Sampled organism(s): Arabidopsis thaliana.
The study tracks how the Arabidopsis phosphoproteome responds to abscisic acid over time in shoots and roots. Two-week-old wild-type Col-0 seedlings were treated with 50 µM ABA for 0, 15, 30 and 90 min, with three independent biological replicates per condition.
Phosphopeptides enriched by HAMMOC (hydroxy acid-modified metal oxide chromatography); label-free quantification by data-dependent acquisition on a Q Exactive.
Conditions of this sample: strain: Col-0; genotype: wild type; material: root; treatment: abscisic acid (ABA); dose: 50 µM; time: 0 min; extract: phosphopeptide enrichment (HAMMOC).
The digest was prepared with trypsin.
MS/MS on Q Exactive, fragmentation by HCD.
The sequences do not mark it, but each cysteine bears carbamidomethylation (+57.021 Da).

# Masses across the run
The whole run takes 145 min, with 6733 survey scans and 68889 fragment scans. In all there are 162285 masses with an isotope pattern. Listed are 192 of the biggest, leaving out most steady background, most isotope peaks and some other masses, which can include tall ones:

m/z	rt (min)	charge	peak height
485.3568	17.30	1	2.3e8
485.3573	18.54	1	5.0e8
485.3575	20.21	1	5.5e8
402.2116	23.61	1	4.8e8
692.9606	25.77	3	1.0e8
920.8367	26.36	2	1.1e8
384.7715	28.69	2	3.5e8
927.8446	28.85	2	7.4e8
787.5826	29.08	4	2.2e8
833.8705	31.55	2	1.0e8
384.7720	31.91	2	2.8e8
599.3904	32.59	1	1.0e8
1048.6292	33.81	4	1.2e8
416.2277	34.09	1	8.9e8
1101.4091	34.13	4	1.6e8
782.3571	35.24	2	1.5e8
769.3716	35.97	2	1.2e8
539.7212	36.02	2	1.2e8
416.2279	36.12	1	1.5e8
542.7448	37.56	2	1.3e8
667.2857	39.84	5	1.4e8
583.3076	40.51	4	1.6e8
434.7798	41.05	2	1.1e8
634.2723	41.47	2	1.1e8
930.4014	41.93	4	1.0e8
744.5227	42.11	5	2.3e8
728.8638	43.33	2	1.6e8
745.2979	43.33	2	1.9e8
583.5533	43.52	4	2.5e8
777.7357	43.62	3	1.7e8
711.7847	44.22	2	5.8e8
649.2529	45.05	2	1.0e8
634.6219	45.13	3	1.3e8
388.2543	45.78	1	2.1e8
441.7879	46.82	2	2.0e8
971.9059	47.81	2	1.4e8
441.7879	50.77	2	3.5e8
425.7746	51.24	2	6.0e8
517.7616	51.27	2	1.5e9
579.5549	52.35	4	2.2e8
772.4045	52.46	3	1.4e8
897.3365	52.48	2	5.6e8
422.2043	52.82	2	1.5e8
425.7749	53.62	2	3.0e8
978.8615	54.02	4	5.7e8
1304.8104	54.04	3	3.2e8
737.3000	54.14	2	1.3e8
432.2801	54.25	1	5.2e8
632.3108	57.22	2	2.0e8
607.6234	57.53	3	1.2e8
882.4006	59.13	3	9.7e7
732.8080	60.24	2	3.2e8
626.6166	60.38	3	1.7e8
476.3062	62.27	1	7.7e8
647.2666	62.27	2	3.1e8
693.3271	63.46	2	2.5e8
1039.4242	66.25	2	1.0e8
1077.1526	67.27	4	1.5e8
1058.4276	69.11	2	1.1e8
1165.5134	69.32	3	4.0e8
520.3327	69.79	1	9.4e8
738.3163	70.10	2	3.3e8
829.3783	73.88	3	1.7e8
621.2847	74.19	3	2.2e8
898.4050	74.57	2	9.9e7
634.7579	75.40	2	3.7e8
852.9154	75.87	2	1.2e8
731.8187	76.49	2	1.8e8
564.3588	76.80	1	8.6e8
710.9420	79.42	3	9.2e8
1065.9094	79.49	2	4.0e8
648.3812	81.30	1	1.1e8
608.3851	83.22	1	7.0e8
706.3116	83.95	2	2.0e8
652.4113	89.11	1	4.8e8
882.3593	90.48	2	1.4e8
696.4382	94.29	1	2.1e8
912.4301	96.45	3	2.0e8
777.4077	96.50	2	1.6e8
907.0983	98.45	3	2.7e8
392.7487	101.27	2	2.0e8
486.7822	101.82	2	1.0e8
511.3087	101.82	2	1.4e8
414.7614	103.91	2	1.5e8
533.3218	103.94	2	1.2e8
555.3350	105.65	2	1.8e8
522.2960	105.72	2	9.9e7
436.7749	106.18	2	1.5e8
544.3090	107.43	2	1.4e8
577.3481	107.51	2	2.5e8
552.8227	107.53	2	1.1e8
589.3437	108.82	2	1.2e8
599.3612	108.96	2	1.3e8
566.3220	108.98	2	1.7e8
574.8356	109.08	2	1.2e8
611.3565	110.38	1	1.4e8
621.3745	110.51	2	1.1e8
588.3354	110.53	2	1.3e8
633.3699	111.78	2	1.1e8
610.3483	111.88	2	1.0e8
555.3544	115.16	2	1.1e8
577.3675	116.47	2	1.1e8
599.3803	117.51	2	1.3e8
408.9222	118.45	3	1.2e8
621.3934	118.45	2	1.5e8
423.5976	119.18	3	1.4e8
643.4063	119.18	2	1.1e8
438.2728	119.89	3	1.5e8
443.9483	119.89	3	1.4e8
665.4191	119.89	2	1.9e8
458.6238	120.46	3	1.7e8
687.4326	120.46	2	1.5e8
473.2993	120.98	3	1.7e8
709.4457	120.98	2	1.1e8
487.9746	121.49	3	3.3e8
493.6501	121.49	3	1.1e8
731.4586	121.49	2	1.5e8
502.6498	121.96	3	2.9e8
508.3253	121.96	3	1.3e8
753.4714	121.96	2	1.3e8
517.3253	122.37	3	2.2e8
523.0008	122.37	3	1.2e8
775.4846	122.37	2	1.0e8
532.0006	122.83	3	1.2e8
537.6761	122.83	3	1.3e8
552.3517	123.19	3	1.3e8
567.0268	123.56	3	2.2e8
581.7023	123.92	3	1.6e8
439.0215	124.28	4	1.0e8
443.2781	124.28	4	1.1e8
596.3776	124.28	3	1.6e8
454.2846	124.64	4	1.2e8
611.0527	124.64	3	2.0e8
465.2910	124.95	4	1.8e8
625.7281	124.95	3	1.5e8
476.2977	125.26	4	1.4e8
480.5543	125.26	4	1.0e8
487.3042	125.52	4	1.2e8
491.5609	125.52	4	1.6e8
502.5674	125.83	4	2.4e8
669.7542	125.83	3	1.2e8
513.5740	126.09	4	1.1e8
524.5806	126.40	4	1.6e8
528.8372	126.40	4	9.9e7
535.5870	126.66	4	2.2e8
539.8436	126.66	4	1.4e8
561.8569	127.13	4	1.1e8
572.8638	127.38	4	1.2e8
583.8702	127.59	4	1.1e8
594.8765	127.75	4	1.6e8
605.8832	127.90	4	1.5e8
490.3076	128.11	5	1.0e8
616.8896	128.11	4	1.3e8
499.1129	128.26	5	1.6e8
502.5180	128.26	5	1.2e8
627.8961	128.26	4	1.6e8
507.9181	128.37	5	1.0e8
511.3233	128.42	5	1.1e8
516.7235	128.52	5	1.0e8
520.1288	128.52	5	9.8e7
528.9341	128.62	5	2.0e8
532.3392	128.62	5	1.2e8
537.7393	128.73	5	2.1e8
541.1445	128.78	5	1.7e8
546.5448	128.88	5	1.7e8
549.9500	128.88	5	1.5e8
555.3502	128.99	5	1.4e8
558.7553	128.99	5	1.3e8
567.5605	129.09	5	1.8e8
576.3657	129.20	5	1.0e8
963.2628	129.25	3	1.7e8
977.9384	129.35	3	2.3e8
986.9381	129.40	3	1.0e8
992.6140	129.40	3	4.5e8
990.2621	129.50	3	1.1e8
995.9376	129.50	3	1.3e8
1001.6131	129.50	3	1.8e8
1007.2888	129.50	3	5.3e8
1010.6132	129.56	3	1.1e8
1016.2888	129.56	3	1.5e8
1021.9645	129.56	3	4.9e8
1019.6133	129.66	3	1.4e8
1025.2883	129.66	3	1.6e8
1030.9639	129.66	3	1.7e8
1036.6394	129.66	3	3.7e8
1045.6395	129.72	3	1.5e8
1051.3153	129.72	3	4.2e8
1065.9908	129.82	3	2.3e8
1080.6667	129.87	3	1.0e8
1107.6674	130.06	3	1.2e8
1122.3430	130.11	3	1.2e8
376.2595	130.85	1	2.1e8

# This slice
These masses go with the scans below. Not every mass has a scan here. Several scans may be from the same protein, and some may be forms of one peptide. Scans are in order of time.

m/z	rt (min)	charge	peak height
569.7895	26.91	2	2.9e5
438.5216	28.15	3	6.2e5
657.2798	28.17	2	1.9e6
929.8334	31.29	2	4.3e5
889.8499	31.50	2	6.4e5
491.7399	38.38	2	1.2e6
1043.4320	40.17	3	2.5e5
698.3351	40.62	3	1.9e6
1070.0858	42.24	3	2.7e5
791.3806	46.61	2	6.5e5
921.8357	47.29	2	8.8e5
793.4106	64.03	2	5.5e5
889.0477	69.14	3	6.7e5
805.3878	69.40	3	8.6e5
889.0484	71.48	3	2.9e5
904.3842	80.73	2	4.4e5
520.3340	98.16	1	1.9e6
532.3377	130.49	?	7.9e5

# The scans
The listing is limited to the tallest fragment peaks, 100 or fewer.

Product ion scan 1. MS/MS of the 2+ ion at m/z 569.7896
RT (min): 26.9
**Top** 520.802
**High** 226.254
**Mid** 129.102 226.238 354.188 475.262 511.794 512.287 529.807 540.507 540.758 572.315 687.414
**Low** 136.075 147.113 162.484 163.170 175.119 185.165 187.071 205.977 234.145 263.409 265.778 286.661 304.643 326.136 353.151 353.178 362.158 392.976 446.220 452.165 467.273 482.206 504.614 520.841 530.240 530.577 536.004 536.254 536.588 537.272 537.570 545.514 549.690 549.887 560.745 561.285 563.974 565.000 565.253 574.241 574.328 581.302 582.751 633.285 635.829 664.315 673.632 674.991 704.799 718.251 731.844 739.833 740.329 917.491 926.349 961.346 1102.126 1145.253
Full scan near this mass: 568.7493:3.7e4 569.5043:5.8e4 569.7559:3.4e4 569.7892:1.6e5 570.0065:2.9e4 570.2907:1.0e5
Matched peaks: 175.119 y1 +R, 475.262 y5, 574.328 y6 +V, 687.414 y7 +L, 452.165 b3 +RNT(+79.97), 565.253 b4 +L, 664.315 b5 +V, 354.188 b3-H3PO4, 467.273 b4-H3PO4, 520.802 parent-H3PO4++
Assignment: RNT(+79.97)LVSGGVR - 90%

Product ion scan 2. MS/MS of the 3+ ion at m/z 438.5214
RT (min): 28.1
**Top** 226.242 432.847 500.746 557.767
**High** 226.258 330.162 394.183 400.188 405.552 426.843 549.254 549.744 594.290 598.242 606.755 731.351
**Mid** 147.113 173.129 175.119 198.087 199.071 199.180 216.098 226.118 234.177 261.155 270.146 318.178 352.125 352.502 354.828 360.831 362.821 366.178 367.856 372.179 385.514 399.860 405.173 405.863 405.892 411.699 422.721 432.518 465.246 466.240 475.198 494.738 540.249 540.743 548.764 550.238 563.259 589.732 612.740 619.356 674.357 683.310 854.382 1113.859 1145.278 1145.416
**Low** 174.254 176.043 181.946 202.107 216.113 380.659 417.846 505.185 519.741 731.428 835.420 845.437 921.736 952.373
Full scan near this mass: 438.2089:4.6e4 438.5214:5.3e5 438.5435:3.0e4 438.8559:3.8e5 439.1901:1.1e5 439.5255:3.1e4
Matched peaks: 147.113 y1 +K, 261.155 y2 +N, 318.178 y3 +G, 465.246 y4 +F, 594.290 y5 +E, 731.351 y6 +H, 366.178 y6++, 422.721 y7++ +L, 466.240 y8++ +S, 606.755 y10++ +NS(+79.97), 216.098 b2 +TN, 500.746 y9-H3PO4++, 557.767 y10-H3PO4++, 598.242 y10-NH3++, 198.087 b2-H2O, 199.071 b2-NH3, 352.125 b6-NH3++, 405.863 parent-H3PO4+++, 432.518 parent-H2O+++, 432.847 parent-NH3+++, 505.185 internal S(+79.97)SLH
Assignment: TNS(+79.97)SLHEFGNK - 65%; or TNSS(+79.97)LHEFGNK - 35%
Localization is not certain.

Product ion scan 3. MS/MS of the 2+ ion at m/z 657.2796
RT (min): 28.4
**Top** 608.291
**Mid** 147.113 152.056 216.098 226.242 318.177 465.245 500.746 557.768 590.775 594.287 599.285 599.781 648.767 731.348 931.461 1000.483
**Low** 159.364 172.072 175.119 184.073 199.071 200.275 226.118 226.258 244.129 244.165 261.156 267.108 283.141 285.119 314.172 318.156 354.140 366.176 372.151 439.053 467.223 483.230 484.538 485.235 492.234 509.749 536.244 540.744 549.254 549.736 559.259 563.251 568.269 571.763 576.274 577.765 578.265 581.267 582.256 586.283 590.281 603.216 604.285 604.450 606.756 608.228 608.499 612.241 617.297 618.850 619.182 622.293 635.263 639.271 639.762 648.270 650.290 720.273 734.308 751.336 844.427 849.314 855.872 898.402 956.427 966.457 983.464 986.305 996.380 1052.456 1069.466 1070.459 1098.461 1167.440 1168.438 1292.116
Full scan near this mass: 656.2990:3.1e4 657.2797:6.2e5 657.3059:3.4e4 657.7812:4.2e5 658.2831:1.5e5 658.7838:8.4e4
Matched peaks: 147.113 y1 +K, 261.156 y2 +N, 318.177 y3 +G, 465.245 y4 +F, 594.287 y5 +E, 731.348 y6 +H, 366.176 y6++, 844.427 y7 +L, 931.461 y8 +S, 1098.461 y9 +S(+79.97), 549.736 y9++, 606.756 y10++ +N, 216.098 b2 +TN, 720.273 b6, 849.314 b7 +E, 996.380 b8 +F, 1167.440 b10 +GN, 244.129 y2-NH3, 576.274 y5-H2O, 1000.483 y9-H3PO4, 500.746 y9-H3PO4++, 557.768 y10-H3PO4++, 199.071 b2-NH3, 285.119 b3-H3PO4, 372.151 b4-H3PO4, 485.235 b5-H3PO4, 622.293 b6-H3PO4, 751.336 b7-H3PO4, 898.402 b8-H3PO4, 1069.466 b10-H3PO4, 608.291 parent-H3PO4++, 648.270 parent-H2O++, 648.767 parent-NH3++, 172.072 internal GN, 267.108 internal HE, 467.223 internal SLHE
Assignment: TNS(+79.97)SLHEFGNK - 95%

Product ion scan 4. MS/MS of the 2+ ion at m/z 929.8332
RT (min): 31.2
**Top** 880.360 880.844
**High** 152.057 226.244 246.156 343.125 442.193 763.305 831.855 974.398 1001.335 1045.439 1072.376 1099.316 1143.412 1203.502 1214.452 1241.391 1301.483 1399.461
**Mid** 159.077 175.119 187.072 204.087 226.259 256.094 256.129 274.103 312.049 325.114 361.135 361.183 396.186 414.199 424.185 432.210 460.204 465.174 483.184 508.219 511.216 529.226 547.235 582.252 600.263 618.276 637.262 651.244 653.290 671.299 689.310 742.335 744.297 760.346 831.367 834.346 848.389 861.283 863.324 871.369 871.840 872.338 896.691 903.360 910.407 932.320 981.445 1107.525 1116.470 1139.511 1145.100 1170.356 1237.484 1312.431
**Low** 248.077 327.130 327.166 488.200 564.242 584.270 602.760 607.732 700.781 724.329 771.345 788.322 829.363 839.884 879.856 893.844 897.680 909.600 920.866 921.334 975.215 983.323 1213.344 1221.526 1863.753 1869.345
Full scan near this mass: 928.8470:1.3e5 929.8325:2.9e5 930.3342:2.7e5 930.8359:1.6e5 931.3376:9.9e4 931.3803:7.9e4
Matched peaks: 175.119 y1 +R, 246.156 y2 +A, 361.183 y3 +D, 508.219 y4 +M(+15.99), 637.262 y5 +E, 861.283 y7 +GS(+79.97), 932.320 y8 +A, 1099.316 y9 +S(+79.97), 1170.356 y10 +A, 1241.391 y11 +A, 1312.431 y12 +A, 1399.461 y13 +S, 187.072 b2 +DA, 274.103 b3 +S, 361.135 b4 +S, 460.204 b5 +V, 547.235 b6 +S, 618.276 b7 +A, 689.310 b8 +A, 760.346 b9 +A, 763.305 y7-H3PO4, 834.346 y8-H3PO4, 1001.335 y9-H3PO4, 1072.376 y10-H3PO4, 1143.412 y11-H3PO4, 1214.452 y12-H3PO4, 607.732 y12-H3PO4++, 1301.483 y13-H3PO4, 651.244 y13-H3PO4++, 700.781 y14-H3PO4++, 744.297 y15-H3PO4++, 256.094 b3-H2O, 343.125 b4-H2O, 442.193 b5-H2O, 529.226 b6-H2O, 600.263 b7-H2O, 671.299 b8-H2O, 742.335 b9-H2O, 829.363 b10-H3PO4, 159.077 a2, 432.210 a5, 880.844 parent-H3PO4++
Assignment: DASSVSAAAS(+79.97)AGS(+79.97)EM(+15.99)DAR - 99%

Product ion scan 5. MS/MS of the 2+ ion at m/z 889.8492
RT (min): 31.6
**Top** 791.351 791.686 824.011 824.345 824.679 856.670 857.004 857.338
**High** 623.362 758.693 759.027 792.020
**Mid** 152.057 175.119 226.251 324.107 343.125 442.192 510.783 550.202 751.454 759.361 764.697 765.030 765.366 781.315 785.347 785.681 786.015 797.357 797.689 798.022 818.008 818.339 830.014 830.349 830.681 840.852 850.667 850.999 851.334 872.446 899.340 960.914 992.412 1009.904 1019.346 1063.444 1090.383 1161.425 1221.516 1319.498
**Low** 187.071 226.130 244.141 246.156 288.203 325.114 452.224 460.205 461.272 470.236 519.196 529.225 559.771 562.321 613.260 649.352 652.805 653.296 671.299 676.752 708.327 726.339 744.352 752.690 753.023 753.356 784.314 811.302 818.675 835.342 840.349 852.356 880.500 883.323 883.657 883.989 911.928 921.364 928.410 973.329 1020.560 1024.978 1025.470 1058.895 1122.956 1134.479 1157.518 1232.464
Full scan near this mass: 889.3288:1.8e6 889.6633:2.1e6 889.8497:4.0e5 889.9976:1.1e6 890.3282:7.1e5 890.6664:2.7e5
Compared with scan 4, the neutral mass is about 79.97 Da lighter. The peaks in common include that scan's b2, b5, y1 and y2. Shifted by that mass: that scan's y7 to 781.315, y8 to 852.356, y9 to 1019.346, y10 to 1090.383, y11 to 1161.425.
Matched peaks: 175.119 y1 +R, 246.156 y2 +A, 781.315 y7, 852.356 y8 +A, 1019.346 y9 +S(+79.97), 1090.383 y10 +A, 1161.425 y11 +A, 1232.464 y12 +A, 1319.498 y13 +S, 187.071 b2 +DA, 460.205 b5 +SSV, 921.364 y9-H3PO4, 992.412 y10-H3PO4, 1063.444 y11-H3PO4, 1134.479 y12-H3PO4, 1221.516 y13-H3PO4, 343.125 b4-H2O, 442.192 b5-H2O, 529.225 b6-H2O, 671.299 b8-H2O, 840.852 parent-H3PO4++
Assignment: DASSVSAAAS(+79.97)AGSEM(+15.99)DAR - 90%

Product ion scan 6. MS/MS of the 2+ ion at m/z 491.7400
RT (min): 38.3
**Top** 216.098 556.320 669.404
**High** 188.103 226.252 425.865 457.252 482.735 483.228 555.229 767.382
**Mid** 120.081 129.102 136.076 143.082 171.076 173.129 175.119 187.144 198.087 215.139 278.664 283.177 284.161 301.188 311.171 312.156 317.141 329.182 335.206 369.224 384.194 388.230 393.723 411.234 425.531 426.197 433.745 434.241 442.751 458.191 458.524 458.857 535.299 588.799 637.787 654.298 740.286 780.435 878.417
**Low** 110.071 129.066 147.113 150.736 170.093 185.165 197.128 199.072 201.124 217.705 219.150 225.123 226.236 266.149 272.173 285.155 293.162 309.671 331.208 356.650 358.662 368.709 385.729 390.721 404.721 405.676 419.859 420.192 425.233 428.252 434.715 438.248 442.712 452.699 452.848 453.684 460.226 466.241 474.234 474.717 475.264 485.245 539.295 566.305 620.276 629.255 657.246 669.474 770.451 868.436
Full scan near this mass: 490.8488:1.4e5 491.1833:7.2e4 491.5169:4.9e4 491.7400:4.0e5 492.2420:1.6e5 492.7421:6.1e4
Matched peaks: 175.119 y1 +R, 331.208 y3 +GV, 388.230 y4 +G, 555.229 y5 +S(+79.97), 654.298 y6 +V, 767.382 y7 +L, 384.194 y7++, 868.436 y8 +T, 434.715 y8++, 216.098 b2 +NT, 329.182 b3 +L, 428.252 b4 +V, 457.252 y5-H3PO4, 556.320 y6-H3PO4, 278.664 y6-H3PO4++, 669.404 y7-H3PO4, 335.206 y7-H3PO4++, 770.451 y8-H3PO4, 385.729 y8-H3PO4++, 198.087 b2-H2O, 199.072 b2-NH3, 311.171 b3-H2O, 312.156 b3-NH3, 188.103 a2, 301.188 a3, 442.751 parent-H3PO4++, 482.735 parent-H2O++, 483.228 parent-NH3++, 187.144 internal TL-CO, 197.128 internal TL-H2O, 215.139 internal TL
Assignment: NTLVS(+79.97)GGVR - 99%

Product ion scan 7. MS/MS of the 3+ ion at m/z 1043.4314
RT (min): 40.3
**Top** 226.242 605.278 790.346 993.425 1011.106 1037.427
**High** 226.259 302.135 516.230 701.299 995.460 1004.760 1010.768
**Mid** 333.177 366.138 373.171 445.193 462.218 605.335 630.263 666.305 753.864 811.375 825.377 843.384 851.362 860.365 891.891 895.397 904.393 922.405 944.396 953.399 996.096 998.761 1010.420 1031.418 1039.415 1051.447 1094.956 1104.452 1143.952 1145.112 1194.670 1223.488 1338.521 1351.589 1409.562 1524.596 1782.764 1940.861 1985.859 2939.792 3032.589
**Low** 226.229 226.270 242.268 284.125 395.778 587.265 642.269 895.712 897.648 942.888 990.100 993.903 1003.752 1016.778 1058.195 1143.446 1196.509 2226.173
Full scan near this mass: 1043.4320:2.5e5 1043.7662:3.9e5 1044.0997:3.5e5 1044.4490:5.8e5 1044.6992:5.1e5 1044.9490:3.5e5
Matched peaks: 851.362 y8, 922.405 y9 +A, 1051.447 y10 +E, 1223.488 y12 +GD, 1338.521 y13 +D, 1409.562 y14 +A, 1524.596 y15 +D, 1143.446 y22++, 843.384 b7, 860.365 b15++, 953.399 b17++ +AD, 1039.415 b19++ +GD, 904.393 y9-H2O, 825.377 b7-H2O, 753.864 b14-H3PO4++, 811.375 b15-H3PO4++, 944.396 b17-H2O++, 1094.956 b20-H2O++, 302.135 a3, 1010.768 parent-H3PO4+++, 1037.427 parent-H2O+++, 1011.106 parent-H3PO4+++ iso1, 1143.952 y22++ iso1
Assignment: EAEDLERPNGPKTS(+79.97)DADGDEAGECTSAAR - 55%; or EAEDLERPNGPKT(+79.97)SDADGDEAGECTSAAR - 35%
Localization is not certain.

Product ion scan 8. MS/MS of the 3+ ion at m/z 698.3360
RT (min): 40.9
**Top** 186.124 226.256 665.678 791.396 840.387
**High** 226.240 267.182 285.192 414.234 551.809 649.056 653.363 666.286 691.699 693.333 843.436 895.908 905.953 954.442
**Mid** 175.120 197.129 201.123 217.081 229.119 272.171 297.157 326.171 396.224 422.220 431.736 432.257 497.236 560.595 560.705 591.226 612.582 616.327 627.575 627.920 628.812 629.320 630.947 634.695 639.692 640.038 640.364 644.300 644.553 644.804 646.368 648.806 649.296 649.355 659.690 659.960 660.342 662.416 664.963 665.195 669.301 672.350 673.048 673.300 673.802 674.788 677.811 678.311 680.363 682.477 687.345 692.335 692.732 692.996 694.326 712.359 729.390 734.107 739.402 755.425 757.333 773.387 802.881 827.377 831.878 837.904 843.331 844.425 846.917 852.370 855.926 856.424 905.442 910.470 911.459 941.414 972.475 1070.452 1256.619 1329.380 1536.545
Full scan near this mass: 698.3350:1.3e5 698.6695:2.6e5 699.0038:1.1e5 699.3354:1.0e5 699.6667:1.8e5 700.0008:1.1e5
Matched peaks: 175.120 y1 +R, 432.257 y3 +KE, 827.377 y6 +S(+79.97)EV, 941.414 y7 +N, 1070.452 y8 +E, 649.296 y10++ +NL, 677.811 y11++ +G, 840.387 y14++ +PVE, 954.442 y16++ +VE, 186.124 b2 +GK, 285.192 b3 +V, 414.234 b4 +E, 739.402 b7 +PVE, 910.470 b9 +GN, 729.390 y6-H3PO4, 843.436 y7-H3PO4, 422.220 y7-H3PO4++, 972.475 y8-H3PO4, 1256.619 y11-H3PO4, 628.812 y11-H3PO4++, 669.301 y11-NH3++, 693.333 y12-H3PO4++, 791.396 y14-H3PO4++, 831.878 y14-NH3++, 855.926 y15-H3PO4++, 895.908 y15-H2O++, 905.442 y16-H3PO4++, 267.182 b3-H2O, 396.224 b4-H2O, 665.678 parent-H3PO4+++, 692.335 parent-H2O+++, 197.129 internal PV, 201.123 internal VE-CO, 229.119 internal VE, 326.171 internal VEP, 497.236 internal PVEGN, 856.424 y15-H3PO4++ iso1
Assignment: GKVEPVEGNLENS(+79.97)EVKER - 99%

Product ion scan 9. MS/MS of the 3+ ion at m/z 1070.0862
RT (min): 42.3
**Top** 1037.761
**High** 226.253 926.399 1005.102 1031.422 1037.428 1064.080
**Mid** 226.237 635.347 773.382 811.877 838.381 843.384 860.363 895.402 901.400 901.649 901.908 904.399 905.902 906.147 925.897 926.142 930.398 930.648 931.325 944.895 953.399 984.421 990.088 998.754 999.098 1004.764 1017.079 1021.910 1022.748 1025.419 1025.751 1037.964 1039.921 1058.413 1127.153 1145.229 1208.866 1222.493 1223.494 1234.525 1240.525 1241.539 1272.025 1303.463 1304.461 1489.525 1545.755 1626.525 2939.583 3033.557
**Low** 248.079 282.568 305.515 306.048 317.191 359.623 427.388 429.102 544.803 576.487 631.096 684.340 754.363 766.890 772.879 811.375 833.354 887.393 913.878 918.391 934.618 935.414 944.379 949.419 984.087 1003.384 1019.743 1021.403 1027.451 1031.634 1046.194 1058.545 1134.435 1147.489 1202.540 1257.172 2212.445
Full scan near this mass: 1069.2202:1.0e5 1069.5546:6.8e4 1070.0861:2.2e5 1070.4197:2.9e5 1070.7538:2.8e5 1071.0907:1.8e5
Matched peaks: 317.191 y3 +AAR, 931.325 y8, 1303.463 y12, 1489.525 y14 +AD, 1003.384 y27+++, 843.384 b7, 860.363 b15++, 953.399 b17++ +AD, 833.354 y8-H3PO4, 904.399 y9-H3PO4, 1134.435 y22-H3PO4++, 811.375 b15-H3PO4++, 1223.494 b23-H2O++, 1037.428 parent-H3PO4+++, 1064.080 parent-H2O+++, 811.877 b15-H3PO4++ iso1, 1037.761 parent-H3PO4+++ iso1, 1304.461 y12 iso1
Assignment: EAEDLERPNGPKTS(+79.97)DADGDEAGECTS(+79.97)AAR - 20%; or EAEDLERPNGPKT(+79.97)SDADGDEAGECTS(+79.97)AAR - 20%; or EAEDLERPNGPKTS(+79.97)DADGDEAGECT(+79.97)SAAR - 10%; or EAEDLERPNGPKT(+79.97)SDADGDEAGECT(+79.97)SAAR - 10%
Localization is not certain.

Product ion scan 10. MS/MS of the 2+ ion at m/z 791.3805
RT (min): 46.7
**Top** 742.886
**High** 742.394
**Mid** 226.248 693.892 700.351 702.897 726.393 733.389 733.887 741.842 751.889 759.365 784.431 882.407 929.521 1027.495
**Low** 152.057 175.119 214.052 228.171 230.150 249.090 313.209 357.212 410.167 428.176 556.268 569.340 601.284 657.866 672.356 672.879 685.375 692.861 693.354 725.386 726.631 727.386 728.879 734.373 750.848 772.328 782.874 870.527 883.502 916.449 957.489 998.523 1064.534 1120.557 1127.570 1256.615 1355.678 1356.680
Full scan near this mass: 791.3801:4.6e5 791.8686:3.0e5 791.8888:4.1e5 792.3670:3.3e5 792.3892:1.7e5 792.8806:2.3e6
Matched peaks: 175.119 y1 +R, 882.407 y8, 228.171 b2 +KV, 357.212 b3 +E, 601.284 b5 +ED, 700.351 b6 +V, 784.431 y8-H3PO4, 883.502 y9-H3PO4, 998.523 y10-H3PO4, 1127.570 y11-H3PO4, 1256.615 y12-H3PO4, 1355.678 y13-H3PO4, 672.356 a6, 742.394 parent-H3PO4++, 1356.680 y13-H3PO4 iso1
Assignment: KVEEDVPVS(+79.97)SGISR - 45%; or KVEEDVPVSS(+79.97)GISR - 45%; or KVEEDVPVSSGIS(+79.97)R - 10%
Localization is not certain.

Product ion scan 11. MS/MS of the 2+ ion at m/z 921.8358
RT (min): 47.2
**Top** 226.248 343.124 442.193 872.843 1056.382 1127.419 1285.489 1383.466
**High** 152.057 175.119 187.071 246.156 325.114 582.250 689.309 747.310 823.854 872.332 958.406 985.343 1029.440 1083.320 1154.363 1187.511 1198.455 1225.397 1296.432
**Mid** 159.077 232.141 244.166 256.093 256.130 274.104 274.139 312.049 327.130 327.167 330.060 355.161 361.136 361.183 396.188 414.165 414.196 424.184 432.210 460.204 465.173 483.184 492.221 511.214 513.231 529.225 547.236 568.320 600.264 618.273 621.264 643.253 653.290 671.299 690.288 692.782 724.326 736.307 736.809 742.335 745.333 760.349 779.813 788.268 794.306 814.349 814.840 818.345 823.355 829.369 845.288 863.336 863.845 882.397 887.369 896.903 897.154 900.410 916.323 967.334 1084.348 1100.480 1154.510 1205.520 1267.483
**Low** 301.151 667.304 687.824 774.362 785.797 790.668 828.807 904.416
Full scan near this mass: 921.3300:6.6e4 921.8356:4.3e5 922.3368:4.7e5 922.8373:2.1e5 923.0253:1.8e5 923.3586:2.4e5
Against scan 4, this peptide measures about 15.99 Da lighter. Recurring here: scan 4's b5, b6, b7, b8, b9, y1, y2 and y3. Moved by the same mass: that scan's y4 to 492.221, y5 to 621.264, y7 to 845.288, y8 to 916.323, y9 to 1083.320.
Matched peaks: 175.119 y1 +R, 246.156 y2 +A, 361.183 y3 +D, 492.221 y4 +M, 621.264 y5 +E, 788.268 y6 +S(+79.97), 845.288 y7 +G, 916.323 y8 +A, 1083.320 y9 +S(+79.97), 1154.363 y10 +A, 1225.397 y11 +A, 1296.432 y12 +A, 1383.466 y13 +S, 828.807 y16++ +SSV, 187.071 b2 +DA, 274.104 b3 +S, 361.136 b4 +S, 460.204 b5 +V, 547.236 b6 +S, 618.273 b7 +A, 689.309 b8 +A, 760.349 b9 +A, 690.288 y6-H3PO4, 747.310 y7-H3PO4, 818.345 y8-H3PO4, 985.343 y9-H3PO4, 1056.382 y10-H3PO4, 1127.419 y11-H3PO4, 1198.455 y12-H3PO4, 1285.489 y13-H3PO4, 643.253 y13-H3PO4++, 692.782 y14-H3PO4++, 779.813 y16-H3PO4++, 256.093 b3-H2O, 343.124 b4-H2O, 442.193 b5-H2O, 529.225 b6-H2O, 600.264 b7-H2O, 671.299 b8-H2O, 742.335 b9-H2O, 829.369 b10-H3PO4, 900.410 b11-H3PO4, 159.077 a2, 432.210 a5, 872.843 parent-H3PO4++, 256.130 internal SSV-H2O, 274.139 internal SSV, 301.151 internal SAAA
Assignment: DASSVSAAAS(+79.97)AGS(+79.97)EMDAR - 99%

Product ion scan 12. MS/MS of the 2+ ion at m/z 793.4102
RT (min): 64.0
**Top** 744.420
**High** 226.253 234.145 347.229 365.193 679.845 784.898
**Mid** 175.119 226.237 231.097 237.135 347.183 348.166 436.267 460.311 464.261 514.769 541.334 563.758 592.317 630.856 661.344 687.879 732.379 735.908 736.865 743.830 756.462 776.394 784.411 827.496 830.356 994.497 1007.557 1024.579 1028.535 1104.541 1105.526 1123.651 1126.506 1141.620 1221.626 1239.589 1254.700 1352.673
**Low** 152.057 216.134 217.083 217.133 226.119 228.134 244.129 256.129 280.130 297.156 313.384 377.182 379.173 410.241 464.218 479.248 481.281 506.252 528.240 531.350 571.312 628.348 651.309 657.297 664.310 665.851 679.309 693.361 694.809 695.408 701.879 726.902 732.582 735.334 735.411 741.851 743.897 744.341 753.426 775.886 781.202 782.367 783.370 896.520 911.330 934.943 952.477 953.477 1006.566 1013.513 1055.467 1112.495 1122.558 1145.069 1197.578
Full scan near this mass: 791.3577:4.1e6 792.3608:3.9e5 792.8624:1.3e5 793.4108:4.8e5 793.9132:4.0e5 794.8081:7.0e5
Matched peaks: 234.145 y2 +SK, 347.229 y3 +L, 460.311 y4 +L, 531.350 y5 +A, 756.462 y7 +PQ, 827.496 y8 +A, 994.497 y9 +S(+79.97), 1122.558 y10 +Q, 1221.626 y11 +V, 679.845 y12++ +H, 736.865 y13++ +N, 228.134 b2 +LN, 365.193 b3 +H, 464.261 b4 +V, 592.317 b5 +Q, 830.356 b7 +S(+79.97)A, 1055.467 b9 +PQ, 528.240 b9++, 1126.506 b10 +A, 563.758 b10++, 1239.589 b11 +L, 1352.673 b12 +L, 216.134 y2-H2O, 896.520 y9-H3PO4, 1024.579 y10-H3PO4, 1104.541 y10-H2O, 1105.526 y10-NH3, 1123.651 y11-H3PO4, 630.856 y12-H3PO4++, 687.879 y13-H3PO4++, 347.183 b3-H2O, 348.166 b3-NH3, 661.344 b6-H3PO4, 732.379 b7-H3PO4, 479.248 b9-H3PO4++, 1028.535 b10-H3PO4, 514.769 b10-H3PO4++, 1141.620 b11-H3PO4, 571.312 b11-H3PO4++, 1254.700 b12-H3PO4, 436.267 a4, 744.420 parent-H3PO4++, 784.898 parent-NH3++, 226.119 internal PQ, 237.135 internal HV, 297.156 internal APQ, 410.241 internal PQAL
Assignment: LNHVQS(+79.97)APQALLSK - 99%

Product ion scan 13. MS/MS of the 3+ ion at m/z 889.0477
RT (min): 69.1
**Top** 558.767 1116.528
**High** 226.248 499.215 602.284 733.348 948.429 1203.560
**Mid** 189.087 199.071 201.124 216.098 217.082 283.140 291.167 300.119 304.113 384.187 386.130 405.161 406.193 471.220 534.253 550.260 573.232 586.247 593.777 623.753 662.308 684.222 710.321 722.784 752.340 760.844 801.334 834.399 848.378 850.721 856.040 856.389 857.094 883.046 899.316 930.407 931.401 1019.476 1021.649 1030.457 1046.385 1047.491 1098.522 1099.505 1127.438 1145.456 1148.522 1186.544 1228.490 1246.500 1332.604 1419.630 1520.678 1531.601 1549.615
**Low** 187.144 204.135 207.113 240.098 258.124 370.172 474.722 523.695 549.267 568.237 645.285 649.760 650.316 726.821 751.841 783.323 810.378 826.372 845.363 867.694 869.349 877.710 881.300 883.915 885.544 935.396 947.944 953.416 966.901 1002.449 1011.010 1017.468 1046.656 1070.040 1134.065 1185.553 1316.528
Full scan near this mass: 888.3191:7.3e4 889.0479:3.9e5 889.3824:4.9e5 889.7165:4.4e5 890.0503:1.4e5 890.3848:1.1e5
Matched peaks: 204.135 y2 +GK, 291.167 y3 +S, 406.193 y4 +D, 534.253 y5 +Q, 662.308 y6 +Q, 733.348 y7 +A, 834.399 y8 +T, 474.722 y9++ +N, 1019.476 y10 +A, 1116.528 y11 +P, 558.767 y11++, 1203.560 y12 +S, 602.284 y12++, 1332.604 y13 +E, 1419.630 y14 +S, 710.321 y14++, 1520.678 y15 +T, 760.844 y15++, 810.378 y16++ +V, 883.915 y17++ +F, 947.944 y18++ +Q, 684.222 b6, 899.316 b8 +SQ, 1046.385 b9 +F, 1145.456 b10 +V, 1246.500 b11 +T, 1549.615 b14 +SES, 645.285 y6-NH3, 1002.449 y10-NH3, 1098.522 y11-H2O, 1099.505 y11-NH3, 550.260 y11-NH3++, 1185.553 y12-H2O, 1186.544 y12-NH3, 593.777 y12-NH3++, 751.841 y15-H2O++, 386.130 b4-H3PO4, 499.215 b5-H3PO4, 586.247 b6-H3PO4, 801.334 b8-H3PO4, 881.300 b8-H2O, 1127.438 b10-H2O, 1148.522 b11-H3PO4, 1228.490 b11-H2O, 1531.601 b14-H2O, 856.389 parent-H3PO4+++, 883.046 parent-H2O+++, 189.087 internal TS, 199.071 internal SE-H2O, 201.124 internal LS, 216.098 internal SQ, 217.082 internal SE, 283.140 internal PAN, 304.113 internal SES, 370.172 internal SPAN, 384.187 internal PANT, 405.161 internal TSES
Assignment: SDNS(+79.97)LSSQFVTSESPANTAQQDSGK - 50%; or S(+79.97)DNSLSSQFVTSESPANTAQQDSGK - 40%; or SDNSLS(+79.97)SQFVTSESPANTAQQDSGK - 5%
Localization is not certain.

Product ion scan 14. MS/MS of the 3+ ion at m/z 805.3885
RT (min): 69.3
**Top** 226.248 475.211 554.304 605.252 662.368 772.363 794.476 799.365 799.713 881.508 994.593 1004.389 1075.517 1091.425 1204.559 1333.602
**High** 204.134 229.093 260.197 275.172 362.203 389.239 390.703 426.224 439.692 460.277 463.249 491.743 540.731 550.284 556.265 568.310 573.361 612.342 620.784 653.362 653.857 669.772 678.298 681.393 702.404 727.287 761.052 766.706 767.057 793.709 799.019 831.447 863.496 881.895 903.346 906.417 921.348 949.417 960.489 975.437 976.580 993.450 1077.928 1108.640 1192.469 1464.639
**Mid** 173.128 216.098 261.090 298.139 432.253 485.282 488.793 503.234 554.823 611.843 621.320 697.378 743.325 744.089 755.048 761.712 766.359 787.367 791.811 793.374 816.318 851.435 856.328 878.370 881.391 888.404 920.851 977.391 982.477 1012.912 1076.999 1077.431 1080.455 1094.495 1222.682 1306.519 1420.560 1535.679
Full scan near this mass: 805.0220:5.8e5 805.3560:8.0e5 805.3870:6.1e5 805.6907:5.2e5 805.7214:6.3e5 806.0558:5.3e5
Matched peaks: 204.134 y2 +GK, 275.172 y3 +A, 362.203 y4 +S, 463.249 y5 +T, 550.284 y6 +S, 621.320 y7 +A, 903.346 y9 +S(+79.97)D, 1004.389 y10 +T, 1091.425 y11 +S, 1192.469 y12 +T, 1306.519 y13 +N, 1420.560 y14 +N, 568.310 b5, 681.393 b6 +L, 794.476 b7 +L, 881.508 b8 +S, 994.593 b9 +I, 1108.640 b10 +N, 554.823 b10++, 1222.682 b11 +N, 611.843 b11++, 662.368 b12++ +T, 906.417 y10-H3PO4, 993.450 y11-H3PO4, 1094.495 y12-H3PO4, 863.496 b8-H2O, 432.253 b8-H2O++, 976.580 b9-H2O, 488.793 b9-H2O++, 653.362 b12-H2O++, 653.857 b12-NH3++, 799.713 parent-NH3+++, 216.098 internal SAG, 612.342 b11++ iso1
Assignment: KPQDVLLSINNTSTS(+79.97)DASTSAGK - 95%

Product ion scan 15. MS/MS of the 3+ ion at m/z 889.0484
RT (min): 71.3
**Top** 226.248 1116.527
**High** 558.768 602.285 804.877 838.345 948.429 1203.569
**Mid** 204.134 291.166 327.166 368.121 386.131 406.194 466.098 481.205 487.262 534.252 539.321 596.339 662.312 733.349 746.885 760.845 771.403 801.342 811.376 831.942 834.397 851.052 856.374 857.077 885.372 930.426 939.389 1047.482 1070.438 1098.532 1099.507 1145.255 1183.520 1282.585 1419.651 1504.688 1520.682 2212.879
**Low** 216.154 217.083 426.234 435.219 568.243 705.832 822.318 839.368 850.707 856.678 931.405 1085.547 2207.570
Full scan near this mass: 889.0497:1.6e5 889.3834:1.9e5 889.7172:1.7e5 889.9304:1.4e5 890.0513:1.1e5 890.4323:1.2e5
Matched peaks: 204.134 y2 +GK, 291.166 y3 +S, 406.194 y4 +D, 534.252 y5 +Q, 662.312 y6 +Q, 733.349 y7 +A, 834.397 y8 +T, 1116.527 y11 +PAN, 558.768 y11++, 1203.569 y12 +S, 602.285 y12++, 1520.682 y15 +TSE, 760.845 y15++, 930.426 y9-H2O, 931.405 y9-NH3, 1099.507 y11-NH3, 386.131 b4-H3PO4, 466.098 b4-H2O, 801.342 b8-H3PO4, 1047.482 b10-H3PO4, 217.083 internal SE
Assignment: S(+79.97)DNSLSSQFVTSESPANTAQQDSGK - 65%; or SDNS(+79.97)LSSQFVTSESPANTAQQDSGK - 25%
Localization is not certain.

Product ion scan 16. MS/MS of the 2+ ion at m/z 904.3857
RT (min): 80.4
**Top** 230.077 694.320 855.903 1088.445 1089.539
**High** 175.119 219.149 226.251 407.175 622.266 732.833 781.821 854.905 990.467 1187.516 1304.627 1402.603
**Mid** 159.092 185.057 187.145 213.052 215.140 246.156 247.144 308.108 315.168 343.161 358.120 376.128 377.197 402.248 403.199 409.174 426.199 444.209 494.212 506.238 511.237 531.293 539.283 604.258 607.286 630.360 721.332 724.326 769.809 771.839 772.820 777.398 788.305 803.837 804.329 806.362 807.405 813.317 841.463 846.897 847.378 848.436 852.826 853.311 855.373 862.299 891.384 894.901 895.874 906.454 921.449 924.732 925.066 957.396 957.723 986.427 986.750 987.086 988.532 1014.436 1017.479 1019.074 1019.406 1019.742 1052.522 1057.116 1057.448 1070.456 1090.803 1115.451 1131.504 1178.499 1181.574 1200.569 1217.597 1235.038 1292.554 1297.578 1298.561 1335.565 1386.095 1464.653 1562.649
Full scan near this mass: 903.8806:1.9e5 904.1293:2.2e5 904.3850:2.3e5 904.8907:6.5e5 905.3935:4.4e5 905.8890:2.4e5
Matched peaks: 175.119 y1 +R, 402.248 y3 +NL, 531.293 y4 +E, 630.360 y5 +V, 777.398 y6 +M(+15.99), 848.436 y7 +A, 1052.522 y9 +FG, 1181.574 y10 +E, 803.837 y13++ +ES(+79.97)E, 841.463 y8-CH4SO, 988.532 y9-CH4SO, 1178.499 b11-H3PO4, 854.905 parent-H3PO4++, 894.901 parent-H2O++
Assignment: VTES(+79.97)EEFGAM(+15.99)VENLR at M+1 - 75%; or VT(+79.97)ESEEFGAM(+15.99)VENLR at M+1 - 15%
Localization is not certain.

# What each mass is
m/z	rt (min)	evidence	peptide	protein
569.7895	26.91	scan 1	RNT(+79.97)LVSGGVR	RAF20
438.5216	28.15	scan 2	TNS(+79.97)SLHEFGNK (site uncertain)	RAF20
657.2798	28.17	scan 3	TNS(+79.97)SLHEFGNK	RAF20
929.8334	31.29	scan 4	DASSVSAAAS(+79.97)AGS(+79.97)EM(+15.99)DAR	T17F15.80
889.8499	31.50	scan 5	DASSVSAAAS(+79.97)AGSEM(+15.99)DAR	T17F15.80
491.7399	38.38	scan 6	NTLVS(+79.97)GGVR	RAF20
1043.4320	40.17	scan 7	EAEDLERPNGPKTS(+79.97)DADGDEAGECTSAAR (site uncertain)	T17F15.80
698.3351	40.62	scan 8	GKVEPVEGNLENS(+79.97)EVKER	T17F15.80
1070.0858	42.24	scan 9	EAEDLERPNGPKTS(+79.97)DADGDEAGECTS(+79.97)AAR (only a guess)	T17F15.80, if the peptide is right
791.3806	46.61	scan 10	KVEEDVPVS(+79.97)SGISR (site uncertain)	T17F15.80
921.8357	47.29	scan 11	DASSVSAAAS(+79.97)AGS(+79.97)EMDAR	T17F15.80
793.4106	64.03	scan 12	LNHVQS(+79.97)APQALLSK	RAF20
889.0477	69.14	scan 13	SDNS(+79.97)LSSQFVTSESPANTAQQDSGK (site uncertain)	RAF20
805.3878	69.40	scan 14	KPQDVLLSINNTSTS(+79.97)DASTSAGK	T17F15.80
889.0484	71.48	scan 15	S(+79.97)DNSLSSQFVTSESPANTAQQDSGK (site uncertain)	RAF20
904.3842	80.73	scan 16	VTES(+79.97)EEFGAM(+15.99)VENLR at M+1 (site uncertain)	RAF20
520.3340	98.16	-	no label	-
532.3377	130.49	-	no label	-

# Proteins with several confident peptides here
- Scans 1, 2, 3, 6, 12, 13, 15 and 16: 6 peptides of RAF-like serine/threonine-protein kinase 20 (RAF20, Q9SAJ2). These scans cover residues 128-152, 655-679, 912-926 and 1123-1132 of its 1248 residues.
- Scans 4, 5, 7, 8, 10, 11 and 14: 5 peptides of Uncharacterized protein T17F15.80 (T17F15.80, Q9SU68). These scans cover residues 984-997, 1053-1070, 1084-1130 and 1225-1247 of its 1613 residues. Scan 9 may belong here too.